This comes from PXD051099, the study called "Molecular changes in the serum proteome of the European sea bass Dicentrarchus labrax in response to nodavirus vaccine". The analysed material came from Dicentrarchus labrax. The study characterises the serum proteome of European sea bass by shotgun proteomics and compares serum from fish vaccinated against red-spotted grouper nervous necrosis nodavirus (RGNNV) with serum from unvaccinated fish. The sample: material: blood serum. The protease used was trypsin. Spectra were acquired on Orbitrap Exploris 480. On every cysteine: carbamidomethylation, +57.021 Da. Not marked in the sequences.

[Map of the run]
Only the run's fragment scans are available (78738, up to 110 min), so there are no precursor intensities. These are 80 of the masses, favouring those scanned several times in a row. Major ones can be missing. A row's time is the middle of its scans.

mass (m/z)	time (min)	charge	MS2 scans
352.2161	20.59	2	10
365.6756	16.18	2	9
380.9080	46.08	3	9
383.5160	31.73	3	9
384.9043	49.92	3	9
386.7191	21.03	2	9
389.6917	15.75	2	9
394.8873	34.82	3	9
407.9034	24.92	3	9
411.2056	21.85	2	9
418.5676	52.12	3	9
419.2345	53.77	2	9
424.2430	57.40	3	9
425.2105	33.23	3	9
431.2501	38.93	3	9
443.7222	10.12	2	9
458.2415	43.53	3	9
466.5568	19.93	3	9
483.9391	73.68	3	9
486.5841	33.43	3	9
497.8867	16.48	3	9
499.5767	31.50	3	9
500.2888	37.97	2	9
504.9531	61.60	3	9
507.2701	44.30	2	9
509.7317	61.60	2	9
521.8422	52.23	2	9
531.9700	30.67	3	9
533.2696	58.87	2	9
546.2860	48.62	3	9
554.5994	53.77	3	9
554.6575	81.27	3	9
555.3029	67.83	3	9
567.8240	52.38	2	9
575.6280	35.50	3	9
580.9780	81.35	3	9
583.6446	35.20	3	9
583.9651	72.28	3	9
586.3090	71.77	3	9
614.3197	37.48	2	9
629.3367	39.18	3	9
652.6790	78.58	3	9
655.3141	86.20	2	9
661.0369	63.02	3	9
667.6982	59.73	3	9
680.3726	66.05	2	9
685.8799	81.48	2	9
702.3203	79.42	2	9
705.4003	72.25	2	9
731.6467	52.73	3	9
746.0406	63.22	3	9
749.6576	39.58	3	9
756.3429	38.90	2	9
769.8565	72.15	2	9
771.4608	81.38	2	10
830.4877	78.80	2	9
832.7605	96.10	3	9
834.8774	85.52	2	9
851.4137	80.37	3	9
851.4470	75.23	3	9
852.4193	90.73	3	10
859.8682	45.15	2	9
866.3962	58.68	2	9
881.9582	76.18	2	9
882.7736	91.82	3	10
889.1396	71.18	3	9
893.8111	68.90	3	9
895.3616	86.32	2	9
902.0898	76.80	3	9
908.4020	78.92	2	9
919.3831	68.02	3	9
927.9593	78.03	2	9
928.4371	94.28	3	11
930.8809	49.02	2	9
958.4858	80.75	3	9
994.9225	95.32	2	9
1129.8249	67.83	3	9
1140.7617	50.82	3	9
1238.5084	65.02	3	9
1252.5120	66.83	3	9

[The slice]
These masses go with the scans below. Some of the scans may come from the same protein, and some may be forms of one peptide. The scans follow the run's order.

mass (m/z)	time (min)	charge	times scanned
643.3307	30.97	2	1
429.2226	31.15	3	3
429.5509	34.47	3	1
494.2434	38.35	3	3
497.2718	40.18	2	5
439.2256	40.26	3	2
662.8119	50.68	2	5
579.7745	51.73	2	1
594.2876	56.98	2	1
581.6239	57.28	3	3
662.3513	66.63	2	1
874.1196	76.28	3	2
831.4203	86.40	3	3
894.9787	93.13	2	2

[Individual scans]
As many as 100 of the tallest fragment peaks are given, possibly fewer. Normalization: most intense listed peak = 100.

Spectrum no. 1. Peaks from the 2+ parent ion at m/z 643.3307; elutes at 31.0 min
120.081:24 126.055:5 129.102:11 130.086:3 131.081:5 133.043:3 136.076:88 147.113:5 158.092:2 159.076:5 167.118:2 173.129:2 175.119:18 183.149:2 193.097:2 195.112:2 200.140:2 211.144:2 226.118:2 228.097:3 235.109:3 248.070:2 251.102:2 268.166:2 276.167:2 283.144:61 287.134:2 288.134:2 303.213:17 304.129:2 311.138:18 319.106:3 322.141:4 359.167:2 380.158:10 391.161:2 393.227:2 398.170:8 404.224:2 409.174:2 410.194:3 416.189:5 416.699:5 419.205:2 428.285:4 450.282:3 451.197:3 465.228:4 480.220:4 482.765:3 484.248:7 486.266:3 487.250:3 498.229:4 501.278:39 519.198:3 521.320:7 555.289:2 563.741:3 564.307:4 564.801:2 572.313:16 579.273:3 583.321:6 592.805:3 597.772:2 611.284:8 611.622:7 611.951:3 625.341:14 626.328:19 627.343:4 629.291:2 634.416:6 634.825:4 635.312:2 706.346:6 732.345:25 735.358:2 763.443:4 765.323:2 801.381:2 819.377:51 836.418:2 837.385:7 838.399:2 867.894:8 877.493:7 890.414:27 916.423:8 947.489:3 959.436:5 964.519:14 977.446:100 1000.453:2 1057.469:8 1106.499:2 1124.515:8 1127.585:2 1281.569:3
Annotation:
m/z 120.081: imm(F)
m/z 129.102: y1-H2O
m/z 130.086: y1-NH3
m/z 131.081: a2
m/z 136.076: imm(Y)
m/z 147.113: y1
m/z 159.076: b2
m/z 303.213: y2
m/z 304.129: b3-H2O
m/z 322.141: b3
m/z 391.161: b4-H2O
m/z 409.174: b4
m/z 450.282: y3
m/z 482.765: y8++
m/z 521.320: y4
m/z 555.289: y9-H2O++
m/z 592.805: y10++
m/z 634.825: parent-NH3++
m/z 763.443: y6
m/z 877.493: y7
m/z 947.489: y8-NH3
m/z 964.519: y8
m/z 1127.585: y9
First choice: TGYSNELAFRK
Certainty: 99%
Could also be: -
Protein: Complement component c3-1 (C3, F8R8R0)

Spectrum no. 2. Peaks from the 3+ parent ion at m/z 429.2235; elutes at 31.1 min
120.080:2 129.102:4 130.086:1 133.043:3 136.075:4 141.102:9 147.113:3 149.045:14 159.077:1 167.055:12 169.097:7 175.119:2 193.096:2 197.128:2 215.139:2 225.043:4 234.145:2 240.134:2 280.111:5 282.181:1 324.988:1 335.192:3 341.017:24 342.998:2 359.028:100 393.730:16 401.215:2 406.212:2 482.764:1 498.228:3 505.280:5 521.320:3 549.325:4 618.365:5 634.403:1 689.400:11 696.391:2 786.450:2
Same neutral mass as scan 1, at another charge and at about the same time. Recurring here: that scan's b2, y1, y4 and y8++.
Annotation:
m/z 120.080: imm(F)
m/z 129.102: y1-H2O
m/z 130.086: y1-NH3
m/z 136.075: imm(Y)
m/z 147.113: y1
m/z 159.077: b2
m/z 482.764: y8++
m/z 521.320: y4
m/z 634.403: y5
First choice: TGYSNELAFRK
Certainty: 90%
Could also be: -
Protein: Complement component c3-1 (C3, F8R8R0)
Likely co-fragmented peptide: APAIVCVK/2 at m/z 429.25, with b2 169.097, b3 240.134, y3 406.212, y4 505.280, y5 618.365, y6 689.400, y7 786.450

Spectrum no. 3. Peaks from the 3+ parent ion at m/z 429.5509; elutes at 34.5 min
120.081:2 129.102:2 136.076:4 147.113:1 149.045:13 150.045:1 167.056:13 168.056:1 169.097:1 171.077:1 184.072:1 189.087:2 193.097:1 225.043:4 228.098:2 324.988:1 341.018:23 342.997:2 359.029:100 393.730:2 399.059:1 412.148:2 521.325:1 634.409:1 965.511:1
Against scan 2, the neutral mass is about 0.98 Da heavier. Shared peaks include that scan's y1, y4 and y5.
Annotation:
m/z 120.081: imm(F)
m/z 129.102: y1-H2O
m/z 136.076: imm(Y)
m/z 147.113: y1
m/z 521.325: y4
m/z 634.409: y5
m/z 965.511: y8
First choice: TGYSN(+0.98)ELAFRK
Certainty: 70%
Could also be: -
Protein: Complement component c3-1 (C3, F8R8R0), if the peptide is right

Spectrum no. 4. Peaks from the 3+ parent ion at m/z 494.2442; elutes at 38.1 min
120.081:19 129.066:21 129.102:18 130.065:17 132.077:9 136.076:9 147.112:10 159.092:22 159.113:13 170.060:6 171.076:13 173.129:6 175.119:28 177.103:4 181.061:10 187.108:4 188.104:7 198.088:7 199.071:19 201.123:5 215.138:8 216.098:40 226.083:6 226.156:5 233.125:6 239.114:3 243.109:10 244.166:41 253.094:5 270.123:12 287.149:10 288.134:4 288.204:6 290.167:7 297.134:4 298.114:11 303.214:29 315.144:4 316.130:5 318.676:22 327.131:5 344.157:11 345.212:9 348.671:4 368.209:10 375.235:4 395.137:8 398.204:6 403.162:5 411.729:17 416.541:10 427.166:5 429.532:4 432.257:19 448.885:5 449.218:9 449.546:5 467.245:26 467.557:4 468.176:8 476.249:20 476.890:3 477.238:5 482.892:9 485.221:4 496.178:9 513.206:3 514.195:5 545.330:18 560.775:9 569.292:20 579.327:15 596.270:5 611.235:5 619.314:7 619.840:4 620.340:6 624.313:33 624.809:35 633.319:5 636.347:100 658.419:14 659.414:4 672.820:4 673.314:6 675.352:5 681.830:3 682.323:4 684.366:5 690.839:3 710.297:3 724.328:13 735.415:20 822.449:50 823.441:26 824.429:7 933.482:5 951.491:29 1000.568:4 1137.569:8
Annotation:
m/z 120.081: imm(F)
m/z 159.092: imm(W)
m/z 159.113: int SV-CO
m/z 175.119: y1
m/z 187.108: int SV
m/z 188.104: a2
m/z 198.088: b2-H2O
m/z 199.071: b2-NH3
m/z 216.098: b2
m/z 243.109: int NQ
m/z 287.149: int QW-CO
m/z 288.134: int WE-CO
m/z 290.167: y4++
m/z 303.214: y2
m/z 315.144: int QW
m/z 316.130: int WE
m/z 318.676: y5++
m/z 327.131: b3-NH3
m/z 344.157: b3
m/z 368.209: y6++
m/z 403.162: int WES
m/z 411.729: y7++
m/z 432.257: y3
m/z 467.245: y8-H2O++
m/z 476.249: y8++
m/z 513.206: b4-NH3
m/z 560.775: y9-NH3++
m/z 569.292: y9++
m/z 579.327: y4
m/z 619.314: y5-NH3
m/z 624.313: y10-H2O++
m/z 624.809: y10-NH3++
m/z 633.319: y10++
m/z 636.347: y5
m/z 681.830: y11-NH3++
m/z 735.415: y6
m/z 822.449: y7
m/z 933.482: y8-H2O
m/z 951.491: y8
m/z 1137.569: y9
First choice: TNQWESVGFEKR
Certainty: 99%
Could also be: -
Protein: Complement component c3-1 (C3, F8R8R0)

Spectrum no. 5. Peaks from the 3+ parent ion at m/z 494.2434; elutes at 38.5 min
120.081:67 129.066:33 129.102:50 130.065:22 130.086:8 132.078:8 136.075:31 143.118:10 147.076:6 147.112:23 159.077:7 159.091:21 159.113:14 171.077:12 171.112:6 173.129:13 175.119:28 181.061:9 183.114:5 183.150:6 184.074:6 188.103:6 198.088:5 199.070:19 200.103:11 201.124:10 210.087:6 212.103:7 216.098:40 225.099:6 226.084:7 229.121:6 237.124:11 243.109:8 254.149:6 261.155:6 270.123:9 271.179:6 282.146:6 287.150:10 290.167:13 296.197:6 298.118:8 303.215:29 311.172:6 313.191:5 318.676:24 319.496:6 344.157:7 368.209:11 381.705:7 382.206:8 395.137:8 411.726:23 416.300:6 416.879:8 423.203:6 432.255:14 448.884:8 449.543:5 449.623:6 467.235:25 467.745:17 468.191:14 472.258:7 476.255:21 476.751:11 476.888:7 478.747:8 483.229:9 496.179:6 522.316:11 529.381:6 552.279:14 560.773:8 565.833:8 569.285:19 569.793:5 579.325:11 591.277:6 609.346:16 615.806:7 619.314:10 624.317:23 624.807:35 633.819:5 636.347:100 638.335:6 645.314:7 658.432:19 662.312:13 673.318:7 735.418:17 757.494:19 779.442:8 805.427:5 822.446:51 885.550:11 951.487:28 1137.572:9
The same precursor as scan 4 and at about the same time. Recurring here: that scan's y6, y6++, y7, y7++, y8, y8++, y9 and y9++.
Annotation:
m/z 120.081: imm(F)
m/z 159.091: imm(W)
m/z 175.119: y1
m/z 188.103: a2
m/z 198.088: b2-H2O
m/z 199.070: b2-NH3
m/z 216.098: b2
m/z 243.109: int NQ
m/z 290.167: y4++
m/z 303.215: y2
m/z 318.676: y5++
m/z 344.157: b3
m/z 368.209: y6++
m/z 411.726: y7++
m/z 432.255: y3
m/z 467.235: y8-H2O++
m/z 476.255: y8++
m/z 560.773: y9-NH3++
m/z 569.285: y9++
m/z 579.325: y4
m/z 619.314: y5-NH3
m/z 624.317: y10-H2O++
m/z 624.807: y10-NH3++
m/z 636.347: y5
m/z 735.418: y6
m/z 805.427: y7-NH3
m/z 822.446: y7
m/z 951.487: y8
m/z 1137.572: y9
First choice: TNQWESVGFEKR
Certainty: 99%
Could also be: -
Protein: Complement component c3-1 (C3, F8R8R0)

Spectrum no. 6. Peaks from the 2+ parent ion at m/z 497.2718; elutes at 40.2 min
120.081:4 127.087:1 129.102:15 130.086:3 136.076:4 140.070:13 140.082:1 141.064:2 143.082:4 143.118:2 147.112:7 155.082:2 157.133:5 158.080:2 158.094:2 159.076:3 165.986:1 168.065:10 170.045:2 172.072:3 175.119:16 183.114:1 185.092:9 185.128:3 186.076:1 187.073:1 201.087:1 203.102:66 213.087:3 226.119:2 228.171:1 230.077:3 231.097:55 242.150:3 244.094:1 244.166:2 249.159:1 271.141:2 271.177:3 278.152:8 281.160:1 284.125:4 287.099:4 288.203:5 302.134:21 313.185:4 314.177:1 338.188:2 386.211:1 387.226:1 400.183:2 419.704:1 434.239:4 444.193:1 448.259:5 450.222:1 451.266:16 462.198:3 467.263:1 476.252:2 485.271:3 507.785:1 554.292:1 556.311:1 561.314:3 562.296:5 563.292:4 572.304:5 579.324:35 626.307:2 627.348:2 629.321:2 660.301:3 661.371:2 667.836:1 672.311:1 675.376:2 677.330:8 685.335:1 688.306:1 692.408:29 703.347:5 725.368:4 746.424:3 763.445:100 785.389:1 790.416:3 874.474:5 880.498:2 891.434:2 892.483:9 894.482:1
Annotation:
m/z 136.076: imm(Y)
m/z 157.133: int AL-CO
m/z 158.094: y1-NH3
m/z 175.119: y1
m/z 185.128: int AL
m/z 201.087: int EA
m/z 203.102: a2
m/z 213.087: b2-H2O
m/z 231.097: b2
m/z 242.150: int LQ
m/z 271.177: y2-NH3
m/z 284.125: b3-H2O
m/z 288.203: y2
m/z 302.134: b3
m/z 313.185: int ALQ
m/z 434.239: y3-NH3
m/z 451.266: y3
m/z 476.252: int ALQY
m/z 561.314: y4-H2O
m/z 562.296: y4-NH3
m/z 579.324: y4
m/z 675.376: y5-NH3
m/z 692.408: y5
m/z 746.424: y6-NH3
m/z 763.445: y6
m/z 874.474: y7-H2O
m/z 892.483: y7
First choice: TEALQYIR
Certainty: 99%
Could also be: -
Protein: Complement component c3-1 (C3, F8R8R0)

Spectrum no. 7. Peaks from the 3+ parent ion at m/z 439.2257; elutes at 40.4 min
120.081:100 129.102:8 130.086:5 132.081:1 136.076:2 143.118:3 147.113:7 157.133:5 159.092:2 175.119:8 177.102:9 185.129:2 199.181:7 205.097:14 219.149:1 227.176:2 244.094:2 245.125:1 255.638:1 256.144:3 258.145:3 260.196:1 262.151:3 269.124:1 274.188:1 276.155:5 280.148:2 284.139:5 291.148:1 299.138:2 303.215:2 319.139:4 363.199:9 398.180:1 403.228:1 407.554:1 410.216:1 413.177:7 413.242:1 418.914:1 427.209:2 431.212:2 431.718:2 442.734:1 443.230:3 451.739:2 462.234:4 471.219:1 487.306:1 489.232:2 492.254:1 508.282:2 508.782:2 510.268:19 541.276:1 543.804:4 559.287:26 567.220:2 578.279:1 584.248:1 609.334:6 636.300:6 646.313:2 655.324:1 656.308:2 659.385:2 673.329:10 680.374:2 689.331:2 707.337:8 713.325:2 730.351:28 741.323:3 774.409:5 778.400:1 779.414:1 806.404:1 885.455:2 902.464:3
Annotation:
m/z 120.081: imm(F)
m/z 175.119: y1
m/z 245.125: y2-NH3
m/z 255.638: y4++
m/z 262.151: y2
m/z 363.199: y3
m/z 471.219: b5-H2O
m/z 489.232: b5
m/z 492.254: y4-H2O
m/z 510.268: y4
m/z 609.334: y5
m/z 636.300: b6
m/z 680.374: y6
m/z 689.331: b7-H2O
m/z 707.337: b7
m/z 806.404: b8
First choice: KTDGSFAVFTSR
Certainty: 99%
Could also be: -
Protein: Complement component c3-1 (C3, F8R8R0)

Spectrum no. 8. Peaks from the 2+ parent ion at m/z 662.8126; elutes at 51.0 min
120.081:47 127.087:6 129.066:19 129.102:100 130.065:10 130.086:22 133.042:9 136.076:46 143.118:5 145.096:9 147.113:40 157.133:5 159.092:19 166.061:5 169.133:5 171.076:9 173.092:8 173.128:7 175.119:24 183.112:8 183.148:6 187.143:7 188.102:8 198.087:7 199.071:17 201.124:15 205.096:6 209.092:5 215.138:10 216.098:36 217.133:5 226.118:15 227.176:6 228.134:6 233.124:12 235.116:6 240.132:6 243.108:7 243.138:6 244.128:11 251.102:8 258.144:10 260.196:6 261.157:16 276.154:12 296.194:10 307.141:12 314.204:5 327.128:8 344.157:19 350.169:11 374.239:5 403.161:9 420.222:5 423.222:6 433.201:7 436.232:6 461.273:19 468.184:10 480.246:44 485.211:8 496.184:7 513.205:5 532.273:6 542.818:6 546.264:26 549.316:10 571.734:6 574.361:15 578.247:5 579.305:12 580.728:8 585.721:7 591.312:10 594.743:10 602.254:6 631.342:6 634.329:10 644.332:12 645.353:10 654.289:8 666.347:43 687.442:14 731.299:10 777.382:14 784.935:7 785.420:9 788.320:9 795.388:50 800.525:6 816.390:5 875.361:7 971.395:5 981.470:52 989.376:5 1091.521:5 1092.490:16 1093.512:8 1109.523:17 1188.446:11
Compared with scan 5, the neutral mass is about 156.10 Da lighter. Recurring here: scan 5's b2 and b3. Moved by the same mass: that scan's y2 to 147.113 (y1 here), y3 to 276.154 (y2 here), y4 to 423.222 (y3 here), y5 to 480.246 (y4 here), y7 to 666.347 (y6 here).
Annotation:
m/z 120.081: imm(F)
m/z 129.102: y1-H2O
m/z 130.086: y1-NH3
m/z 147.113: y1
m/z 159.092: imm(W)
m/z 188.102: a2
m/z 198.087: b2-H2O
m/z 199.071: b2-NH3
m/z 205.096: int GF
m/z 216.098: b2
m/z 226.118: int SVG-H2O
m/z 243.108: int NQ
m/z 244.128: int SVG
m/z 258.144: y2-H2O
m/z 276.154: y2
m/z 327.128: b3-NH3
m/z 344.157: b3
m/z 403.161: int WES
m/z 423.222: y3
m/z 480.246: y4
m/z 513.205: b4-NH3
m/z 546.264: y9-H2O++
m/z 579.305: y5
m/z 654.289: parent-NH3++
m/z 666.347: y6
m/z 777.382: y7-H2O
m/z 795.388: y7
m/z 981.470: y8
m/z 1091.521: y9-H2O
m/z 1092.490: y9-NH3
m/z 1109.523: y9
First choice: TNQWESVGFEK
Certainty: 99%
Could also be: -
Protein: Complement component c3-1 (C3, F8R8R0)

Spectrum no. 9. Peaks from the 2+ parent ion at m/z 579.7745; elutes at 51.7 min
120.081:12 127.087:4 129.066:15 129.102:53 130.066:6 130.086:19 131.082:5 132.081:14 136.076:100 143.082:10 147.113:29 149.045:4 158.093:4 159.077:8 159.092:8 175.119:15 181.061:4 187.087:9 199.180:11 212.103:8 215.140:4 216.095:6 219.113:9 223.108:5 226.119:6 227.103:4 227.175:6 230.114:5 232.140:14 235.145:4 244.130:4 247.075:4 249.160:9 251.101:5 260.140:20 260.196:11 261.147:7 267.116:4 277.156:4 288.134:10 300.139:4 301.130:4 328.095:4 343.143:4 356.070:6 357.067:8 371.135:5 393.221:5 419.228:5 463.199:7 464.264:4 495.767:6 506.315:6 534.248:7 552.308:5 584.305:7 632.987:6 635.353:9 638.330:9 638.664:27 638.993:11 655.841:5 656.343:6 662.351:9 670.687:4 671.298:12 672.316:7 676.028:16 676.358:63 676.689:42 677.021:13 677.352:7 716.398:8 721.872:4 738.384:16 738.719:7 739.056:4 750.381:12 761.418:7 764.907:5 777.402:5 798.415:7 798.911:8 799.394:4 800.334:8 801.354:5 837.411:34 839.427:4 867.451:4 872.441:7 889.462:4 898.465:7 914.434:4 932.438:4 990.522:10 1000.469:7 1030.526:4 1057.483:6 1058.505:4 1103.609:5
Against scan 1, the neutral mass is about 127.11 Da lighter. The peaks in common include scan 1's b2. Moved by the same mass: that scan's y7 to 750.381 (y6 here), y8 to 837.411 (y7 here), y9 to 1000.469 (y8 here).
Annotation:
m/z 120.081: imm(F)
m/z 131.082: a2
m/z 136.076: imm(Y)
m/z 158.093: y1-NH3
m/z 159.077: b2
m/z 175.119: y1
m/z 393.221: y3
m/z 506.315: y4
m/z 635.353: y5
m/z 750.381: y6
m/z 837.411: y7
m/z 1000.469: y8
m/z 1057.483: y9
First choice: TGYSN(+0.98)ELAFR
Certainty: 98%
Could also be: -
Protein: Complement component c3-1 (C3, F8R8R0)

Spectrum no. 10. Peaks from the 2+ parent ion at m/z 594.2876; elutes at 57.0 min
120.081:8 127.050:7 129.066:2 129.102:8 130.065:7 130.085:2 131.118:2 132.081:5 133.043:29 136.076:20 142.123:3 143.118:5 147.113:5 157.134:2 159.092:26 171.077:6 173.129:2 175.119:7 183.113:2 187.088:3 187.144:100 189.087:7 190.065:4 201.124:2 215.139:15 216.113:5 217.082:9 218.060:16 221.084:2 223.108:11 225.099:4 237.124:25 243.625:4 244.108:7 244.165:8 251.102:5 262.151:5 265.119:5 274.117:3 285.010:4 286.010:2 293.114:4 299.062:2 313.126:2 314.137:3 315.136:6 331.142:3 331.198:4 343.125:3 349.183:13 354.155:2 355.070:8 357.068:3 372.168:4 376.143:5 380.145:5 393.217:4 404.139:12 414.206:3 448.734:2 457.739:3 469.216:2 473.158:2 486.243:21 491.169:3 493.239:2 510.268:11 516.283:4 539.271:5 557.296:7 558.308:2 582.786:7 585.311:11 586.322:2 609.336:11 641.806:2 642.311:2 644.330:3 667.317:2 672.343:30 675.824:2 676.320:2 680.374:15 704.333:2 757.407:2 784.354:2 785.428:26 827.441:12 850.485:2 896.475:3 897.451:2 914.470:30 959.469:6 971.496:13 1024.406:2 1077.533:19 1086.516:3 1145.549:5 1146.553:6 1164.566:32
Compared with scan 7, this peptide measures about 128.09 Da lighter. Shared peaks include scan 7's y1, y2, y4, y5 and y6.
Annotation:
m/z 120.081: imm(F)
m/z 175.119: y1
m/z 189.087: a2
m/z 217.082: b2
m/z 262.151: y2
m/z 343.125: b4-H2O
m/z 448.734: y8-H2O++
m/z 457.739: y8++
m/z 493.239: y4-NH3
m/z 510.268: y4
m/z 609.336: y5
m/z 680.374: y6
m/z 827.441: y7
m/z 897.451: y8-NH3
m/z 914.470: y8
m/z 971.496: y9
m/z 1086.516: y10
First choice: TDGSFAVFTSR
Certainty: 99%
Could also be: -
Protein: Complement component c3-1 (C3, F8R8R0)

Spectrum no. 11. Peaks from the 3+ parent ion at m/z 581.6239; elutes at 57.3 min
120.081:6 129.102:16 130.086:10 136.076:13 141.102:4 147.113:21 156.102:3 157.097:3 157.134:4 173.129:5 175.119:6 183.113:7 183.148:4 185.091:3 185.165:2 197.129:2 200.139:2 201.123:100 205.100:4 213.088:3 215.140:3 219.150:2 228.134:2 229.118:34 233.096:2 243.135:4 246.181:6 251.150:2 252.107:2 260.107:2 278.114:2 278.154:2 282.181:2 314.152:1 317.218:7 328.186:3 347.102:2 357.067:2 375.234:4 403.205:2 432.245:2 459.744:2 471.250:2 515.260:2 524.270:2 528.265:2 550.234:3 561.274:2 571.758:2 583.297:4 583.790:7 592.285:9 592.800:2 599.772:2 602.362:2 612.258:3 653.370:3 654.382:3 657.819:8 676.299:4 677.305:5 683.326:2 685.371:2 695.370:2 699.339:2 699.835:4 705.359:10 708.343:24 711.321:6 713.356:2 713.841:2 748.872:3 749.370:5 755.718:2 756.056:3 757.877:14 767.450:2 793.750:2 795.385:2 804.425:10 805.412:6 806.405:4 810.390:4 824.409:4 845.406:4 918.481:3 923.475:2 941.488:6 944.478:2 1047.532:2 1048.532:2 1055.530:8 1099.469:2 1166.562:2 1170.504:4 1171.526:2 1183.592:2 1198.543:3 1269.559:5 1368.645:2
Annotation:
m/z 129.102: y1-H2O
m/z 130.086: y1-NH3
m/z 147.113: y1
m/z 201.123: a2
m/z 205.100: int TM-CO
m/z 229.118: b2
m/z 233.096: int TM
m/z 246.181: y2
m/z 260.107: int MQ
m/z 317.218: y3
m/z 328.186: b3
m/z 347.102: int CDA
m/z 432.245: y4
m/z 471.250: y8++
m/z 528.265: y9++
m/z 583.297: y10-H2O++
m/z 583.790: y10-NH3++
m/z 657.819: y11++
m/z 699.339: y12-H2O++
m/z 699.835: y12-NH3++
m/z 705.359: y6
m/z 708.343: y12++
m/z 748.872: y13-H2O++
m/z 749.370: y13-NH3++
m/z 757.877: y13++
m/z 804.425: y7
m/z 805.412: y14-H2O++
m/z 923.475: y8-H2O
m/z 941.488: y8
m/z 1055.530: y9
m/z 1166.562: y10-NH3
m/z 1183.592: y10
First choice: DLVTMQNHVICDAVK
Certainty: 99%
Could also be: -
Protein: Complement component c3-1 (C3, F8R8R0)

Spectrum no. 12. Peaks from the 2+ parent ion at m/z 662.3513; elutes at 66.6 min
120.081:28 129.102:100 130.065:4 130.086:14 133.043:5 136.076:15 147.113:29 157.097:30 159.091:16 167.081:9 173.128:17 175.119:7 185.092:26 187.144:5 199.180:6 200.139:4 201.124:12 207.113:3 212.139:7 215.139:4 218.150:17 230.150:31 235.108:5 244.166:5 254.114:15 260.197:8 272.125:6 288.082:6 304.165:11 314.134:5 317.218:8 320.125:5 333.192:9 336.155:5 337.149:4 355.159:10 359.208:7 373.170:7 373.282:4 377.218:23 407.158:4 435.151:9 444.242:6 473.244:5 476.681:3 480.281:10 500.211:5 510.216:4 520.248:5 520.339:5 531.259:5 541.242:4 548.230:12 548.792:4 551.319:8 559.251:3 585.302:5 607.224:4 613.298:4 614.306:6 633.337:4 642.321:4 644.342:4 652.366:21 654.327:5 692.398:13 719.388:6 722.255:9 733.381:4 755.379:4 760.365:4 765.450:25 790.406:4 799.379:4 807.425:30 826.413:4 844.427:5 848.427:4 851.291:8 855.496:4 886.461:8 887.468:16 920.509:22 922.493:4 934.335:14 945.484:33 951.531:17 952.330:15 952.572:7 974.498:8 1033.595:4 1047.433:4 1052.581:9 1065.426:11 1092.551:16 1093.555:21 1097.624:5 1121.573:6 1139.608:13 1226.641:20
Annotation:
m/z 129.102: y1-H2O
m/z 130.086: y1-NH3
m/z 136.076: imm(Y)
m/z 147.113: y1
m/z 157.097: a2
m/z 159.091: imm(W)
m/z 167.081: b2-H2O
m/z 185.092: b2
m/z 200.139: y2-H2O
m/z 201.124: y2-NH3
m/z 218.150: y2
m/z 254.114: b3-H2O
m/z 272.125: b3
m/z 317.218: y3
m/z 336.155: int TAY
m/z 355.159: b4-H2O
m/z 373.170: b4
m/z 480.281: y4
m/z 531.259: a5
m/z 541.242: b5-H2O
m/z 551.319: y5
m/z 559.251: b5
m/z 652.366: y6
m/z 654.327: b6-H2O
m/z 755.379: b7-H2O
m/z 765.450: y7
m/z 826.413: b8-H2O
m/z 844.427: b8
m/z 951.531: y8
m/z 1052.581: y9
m/z 1139.608: y10
m/z 1226.641: y11
First choice: PSSTWLTAYVAK
Certainty: 99%
Could also be: -
Protein: Complement component c3-1 (C3, F8R8R0)

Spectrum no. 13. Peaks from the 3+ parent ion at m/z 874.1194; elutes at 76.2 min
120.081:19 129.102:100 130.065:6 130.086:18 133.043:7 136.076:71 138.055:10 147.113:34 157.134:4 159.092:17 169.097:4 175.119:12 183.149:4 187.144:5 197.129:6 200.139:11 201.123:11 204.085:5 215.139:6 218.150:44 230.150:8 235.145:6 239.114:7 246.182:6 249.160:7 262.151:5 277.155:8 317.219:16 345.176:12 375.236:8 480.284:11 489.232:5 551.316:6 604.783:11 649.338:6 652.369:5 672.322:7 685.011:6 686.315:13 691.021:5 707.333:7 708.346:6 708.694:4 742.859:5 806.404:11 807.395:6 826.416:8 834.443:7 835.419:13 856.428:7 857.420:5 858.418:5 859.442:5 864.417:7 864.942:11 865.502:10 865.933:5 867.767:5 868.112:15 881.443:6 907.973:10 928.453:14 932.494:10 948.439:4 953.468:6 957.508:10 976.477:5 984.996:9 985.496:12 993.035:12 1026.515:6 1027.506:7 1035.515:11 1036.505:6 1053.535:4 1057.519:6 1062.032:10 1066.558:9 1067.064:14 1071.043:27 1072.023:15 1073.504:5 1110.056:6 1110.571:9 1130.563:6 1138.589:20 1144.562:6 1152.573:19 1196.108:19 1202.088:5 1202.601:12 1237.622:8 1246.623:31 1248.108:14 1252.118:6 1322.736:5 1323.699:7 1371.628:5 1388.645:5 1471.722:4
Relative to scan 12, this peptide measures about 1296.65 Da heavier. Recurring here: that scan's y1, y2, y3, y4, y5 and y6.
Annotation:
m/z 120.081: imm(F)
m/z 129.102: y1-H2O
m/z 130.086: y1-NH3
m/z 136.076: imm(Y)
m/z 147.113: y1
m/z 159.092: imm(W)
m/z 187.144: int LT-CO
m/z 197.129: int LT-H2O
m/z 200.139: y2-H2O
m/z 201.123: y2-NH3
m/z 215.139: int LT
m/z 218.150: y2
m/z 230.150: b2
m/z 317.219: y3
m/z 345.176: b3
m/z 480.284: y4
m/z 489.232: b5
m/z 551.316: y5
m/z 649.338: b12++
m/z 652.369: y6
m/z 707.333: b7
m/z 806.404: b8
m/z 826.416: b16-H2O++
m/z 834.443: y15++
m/z 835.419: b16++
m/z 868.112: parent-H2O+++
m/z 907.973: y16++
m/z 928.453: b17++
m/z 953.468: b9
m/z 957.508: y17++
m/z 976.477: b18-NH3++
m/z 984.996: b18++
m/z 985.496: b18++ 13C
m/z 993.035: y18++
m/z 1026.515: b19-H2O++
m/z 1035.515: b19++
m/z 1036.505: b10-H2O
m/z 1062.032: b20-H2O++
m/z 1066.558: y19++
m/z 1067.064: y19++ 13C
m/z 1071.043: b20++
m/z 1138.589: y21++
m/z 1152.573: b21++
m/z 1196.108: y22++
m/z 1202.088: b22++
m/z 1237.622: b23++
m/z 1246.623: y23++
m/z 1323.699: y12
First choice: KTDGSFAVFTSRPSSTWLTAYVAK
Certainty: 99%
Could also be: -
Protein: Complement component c3-1 (C3, F8R8R0)

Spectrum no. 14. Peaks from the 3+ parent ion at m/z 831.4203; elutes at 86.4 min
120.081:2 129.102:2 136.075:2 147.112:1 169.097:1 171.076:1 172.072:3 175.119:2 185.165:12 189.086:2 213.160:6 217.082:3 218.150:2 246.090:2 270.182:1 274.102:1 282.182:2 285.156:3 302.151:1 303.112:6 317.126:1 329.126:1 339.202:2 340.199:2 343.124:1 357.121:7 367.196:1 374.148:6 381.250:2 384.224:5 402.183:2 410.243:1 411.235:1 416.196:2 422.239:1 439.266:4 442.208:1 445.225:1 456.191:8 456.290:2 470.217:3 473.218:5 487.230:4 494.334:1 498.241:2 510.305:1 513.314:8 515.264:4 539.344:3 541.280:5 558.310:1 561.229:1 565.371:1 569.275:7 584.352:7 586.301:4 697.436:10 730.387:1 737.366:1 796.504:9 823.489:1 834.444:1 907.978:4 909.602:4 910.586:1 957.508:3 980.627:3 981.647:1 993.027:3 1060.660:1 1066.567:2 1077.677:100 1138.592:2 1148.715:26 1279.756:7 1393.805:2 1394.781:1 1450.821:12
Relative to scan 13, this peptide measures about 128.10 Da lighter. The peaks in common include that scan's y1, y2, y15++, y16++, y17++, y18++, y19++ and y21++. Moved by the same mass: that scan's b3 to 217.082 (b2 here).
Annotation:
m/z 120.081: imm(F)
m/z 129.102: y1-H2O
m/z 136.075: imm(Y)
m/z 147.112: y1
m/z 189.086: a2
m/z 217.082: b2
m/z 218.150: y2
m/z 274.102: b3
m/z 343.124: b4-H2O
m/z 561.229: b6-H2O
m/z 834.444: y15++
m/z 907.978: y16++
m/z 957.508: y17++
m/z 993.027: y18++
m/z 1066.567: y19++
m/z 1138.592: y21++
First choice: TDGSFAVFTSRPSSTWLTAYVAK
Certainty: 90%
Could also be: -
Protein: Complement component c3-1 (C3, F8R8R0)
Likely co-fragmented peptide: VIGNMAPALVLAGPALR/2 at m/z 831.99, with y1 175.119, b2 213.160, b3 270.182, b4 384.224, y4 456.290, y5 513.314, b5 515.264, y6 584.352, b6 586.301, y7 697.436, y8 796.504, y10 980.627, y11 1077.677, y12 1148.715, y13 1279.756, y14 1393.805, y15 1450.821

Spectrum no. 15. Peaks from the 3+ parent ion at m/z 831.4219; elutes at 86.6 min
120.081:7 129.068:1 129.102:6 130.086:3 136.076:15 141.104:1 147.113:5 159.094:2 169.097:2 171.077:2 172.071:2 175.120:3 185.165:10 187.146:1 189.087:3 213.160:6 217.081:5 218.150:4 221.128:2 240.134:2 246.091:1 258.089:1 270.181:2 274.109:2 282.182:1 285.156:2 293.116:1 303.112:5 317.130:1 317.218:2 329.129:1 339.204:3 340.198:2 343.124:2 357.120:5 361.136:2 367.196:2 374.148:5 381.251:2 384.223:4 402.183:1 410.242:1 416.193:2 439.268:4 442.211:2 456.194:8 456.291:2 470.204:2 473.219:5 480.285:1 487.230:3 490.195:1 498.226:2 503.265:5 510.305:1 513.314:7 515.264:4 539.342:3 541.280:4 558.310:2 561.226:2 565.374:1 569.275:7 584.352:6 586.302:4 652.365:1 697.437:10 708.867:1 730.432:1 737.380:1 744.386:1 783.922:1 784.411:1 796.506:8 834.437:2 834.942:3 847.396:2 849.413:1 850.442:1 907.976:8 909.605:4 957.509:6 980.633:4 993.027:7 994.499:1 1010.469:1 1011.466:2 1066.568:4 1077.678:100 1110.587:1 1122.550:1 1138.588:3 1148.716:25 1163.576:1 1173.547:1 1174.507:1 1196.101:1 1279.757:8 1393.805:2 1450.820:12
Same precursor as scan 14 and at about the same time. Shared peaks include scan 14's y1, y2, y15++, y16++, y17++, y18++, y19++ and y21++.
Annotation:
m/z 120.081: imm(F)
m/z 129.102: y1-H2O
m/z 130.086: y1-NH3
m/z 136.076: imm(Y)
m/z 147.113: y1
m/z 159.094: imm(W)
m/z 189.087: a2
m/z 217.081: b2
m/z 218.150: y2
m/z 317.218: y3
m/z 343.124: b4-H2O
m/z 361.136: b4
m/z 480.285: y4
m/z 490.195: b5-H2O
m/z 561.226: b6-H2O
m/z 652.365: y6
m/z 783.922: y14++
m/z 834.437: y15++
m/z 834.942: y15++ 13C
m/z 907.976: y16++
m/z 957.509: y17++
m/z 993.027: y18++
m/z 1066.568: y19++
m/z 1138.588: y21++
m/z 1196.101: y22++
First choice: TDGSFAVFTSRPSSTWLTAYVAK
Certainty: 99%
Could also be: -
Protein: Complement component c3-1 (C3, F8R8R0)
Likely co-fragmented peptide: VIGNMAPALVLAGPALR/2 at m/z 831.99, with y1 175.120, b2 213.160, b3 270.181, b4 384.223, y4 456.291, y5 513.314, b5 515.264, y6 584.352, b6 586.302, y7 697.437, y8 796.506, y11 1077.678, y12 1148.716, y13 1279.757, y14 1393.805, y15 1450.820

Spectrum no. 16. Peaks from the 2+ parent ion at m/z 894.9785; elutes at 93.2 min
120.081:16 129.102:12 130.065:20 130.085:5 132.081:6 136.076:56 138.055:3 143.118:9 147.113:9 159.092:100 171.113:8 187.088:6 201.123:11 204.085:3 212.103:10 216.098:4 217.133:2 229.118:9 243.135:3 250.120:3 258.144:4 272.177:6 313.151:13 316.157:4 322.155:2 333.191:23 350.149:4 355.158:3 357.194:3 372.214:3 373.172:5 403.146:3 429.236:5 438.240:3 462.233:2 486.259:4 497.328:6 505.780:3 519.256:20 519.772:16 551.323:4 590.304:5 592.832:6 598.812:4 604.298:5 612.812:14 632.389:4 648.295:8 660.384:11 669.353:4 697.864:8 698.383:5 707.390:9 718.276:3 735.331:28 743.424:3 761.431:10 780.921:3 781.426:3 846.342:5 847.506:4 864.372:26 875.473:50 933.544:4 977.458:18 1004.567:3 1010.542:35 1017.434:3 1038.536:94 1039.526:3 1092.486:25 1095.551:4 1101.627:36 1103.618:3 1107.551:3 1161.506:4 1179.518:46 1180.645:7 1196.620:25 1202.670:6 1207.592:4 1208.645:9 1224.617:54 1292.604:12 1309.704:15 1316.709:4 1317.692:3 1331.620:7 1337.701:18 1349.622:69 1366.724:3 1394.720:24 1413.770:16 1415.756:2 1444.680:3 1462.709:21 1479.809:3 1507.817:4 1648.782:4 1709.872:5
Annotation:
m/z 120.081: imm(F)
m/z 201.123: a2
m/z 229.118: b2
m/z 316.157: y3-NH3
m/z 333.191: y3
m/z 551.323: y11++
m/z 592.832: y12-H2O++
m/z 698.383: y14-H2O++
m/z 707.390: y14++
m/z 780.921: y15++
m/z 781.426: y15++ 13C
m/z 933.544: y9
m/z 1004.567: y10
m/z 1101.627: y11
m/z 1202.670: y12
m/z 1316.709: y13
m/z 1413.770: y14
First choice: DLFPNTPASTLISVTGR
Certainty: 90%
Could also be: -
Protein: Complement component c3-1 (C3, F8R8R0)

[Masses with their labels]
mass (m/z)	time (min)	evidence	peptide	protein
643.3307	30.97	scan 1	TGYSNELAFRK	Complement component c3-1 (F8R8R0)
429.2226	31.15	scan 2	TGYSNELAFRK	Complement component c3-1 (F8R8R0)
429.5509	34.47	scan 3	TGYSN(+0.98)ELAFRK (uncertain)	Complement component c3-1 (F8R8R0), if the peptide is right
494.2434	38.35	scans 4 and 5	TNQWESVGFEKR	Complement component c3-1 (F8R8R0)
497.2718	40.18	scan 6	TEALQYIR	Complement component c3-1 (F8R8R0)
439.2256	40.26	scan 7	KTDGSFAVFTSR	Complement component c3-1 (F8R8R0)
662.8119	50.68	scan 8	TNQWESVGFEK	Complement component c3-1 (F8R8R0)
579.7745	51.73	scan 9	TGYSN(+0.98)ELAFR	Complement component c3-1 (F8R8R0)
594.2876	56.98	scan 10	TDGSFAVFTSR	Complement component c3-1 (F8R8R0)
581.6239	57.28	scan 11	DLVTMQNHVICDAVK	Complement component c3-1 (F8R8R0)
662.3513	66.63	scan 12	PSSTWLTAYVAK	Complement component c3-1 (F8R8R0)
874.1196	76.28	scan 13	KTDGSFAVFTSRPSSTWLTAYVAK	Complement component c3-1 (F8R8R0)
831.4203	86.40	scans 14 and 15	TDGSFAVFTSRPSSTWLTAYVAK	Complement component c3-1 (F8R8R0)
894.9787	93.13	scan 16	DLFPNTPASTLISVTGR	Complement component c3-1 (F8R8R0)

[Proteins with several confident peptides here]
- Scans 1, 2, 4, 5, 6, 7, 8, 9, 10, 11, 12, 13, 14, 15 and 16: 12 peptides of Complement component c3-1 (C3, F8R8R0). These scans cover residues 959-975, 1022-1075 and 1082-1096 of its 1653 residues. Scan 3 may belong here too.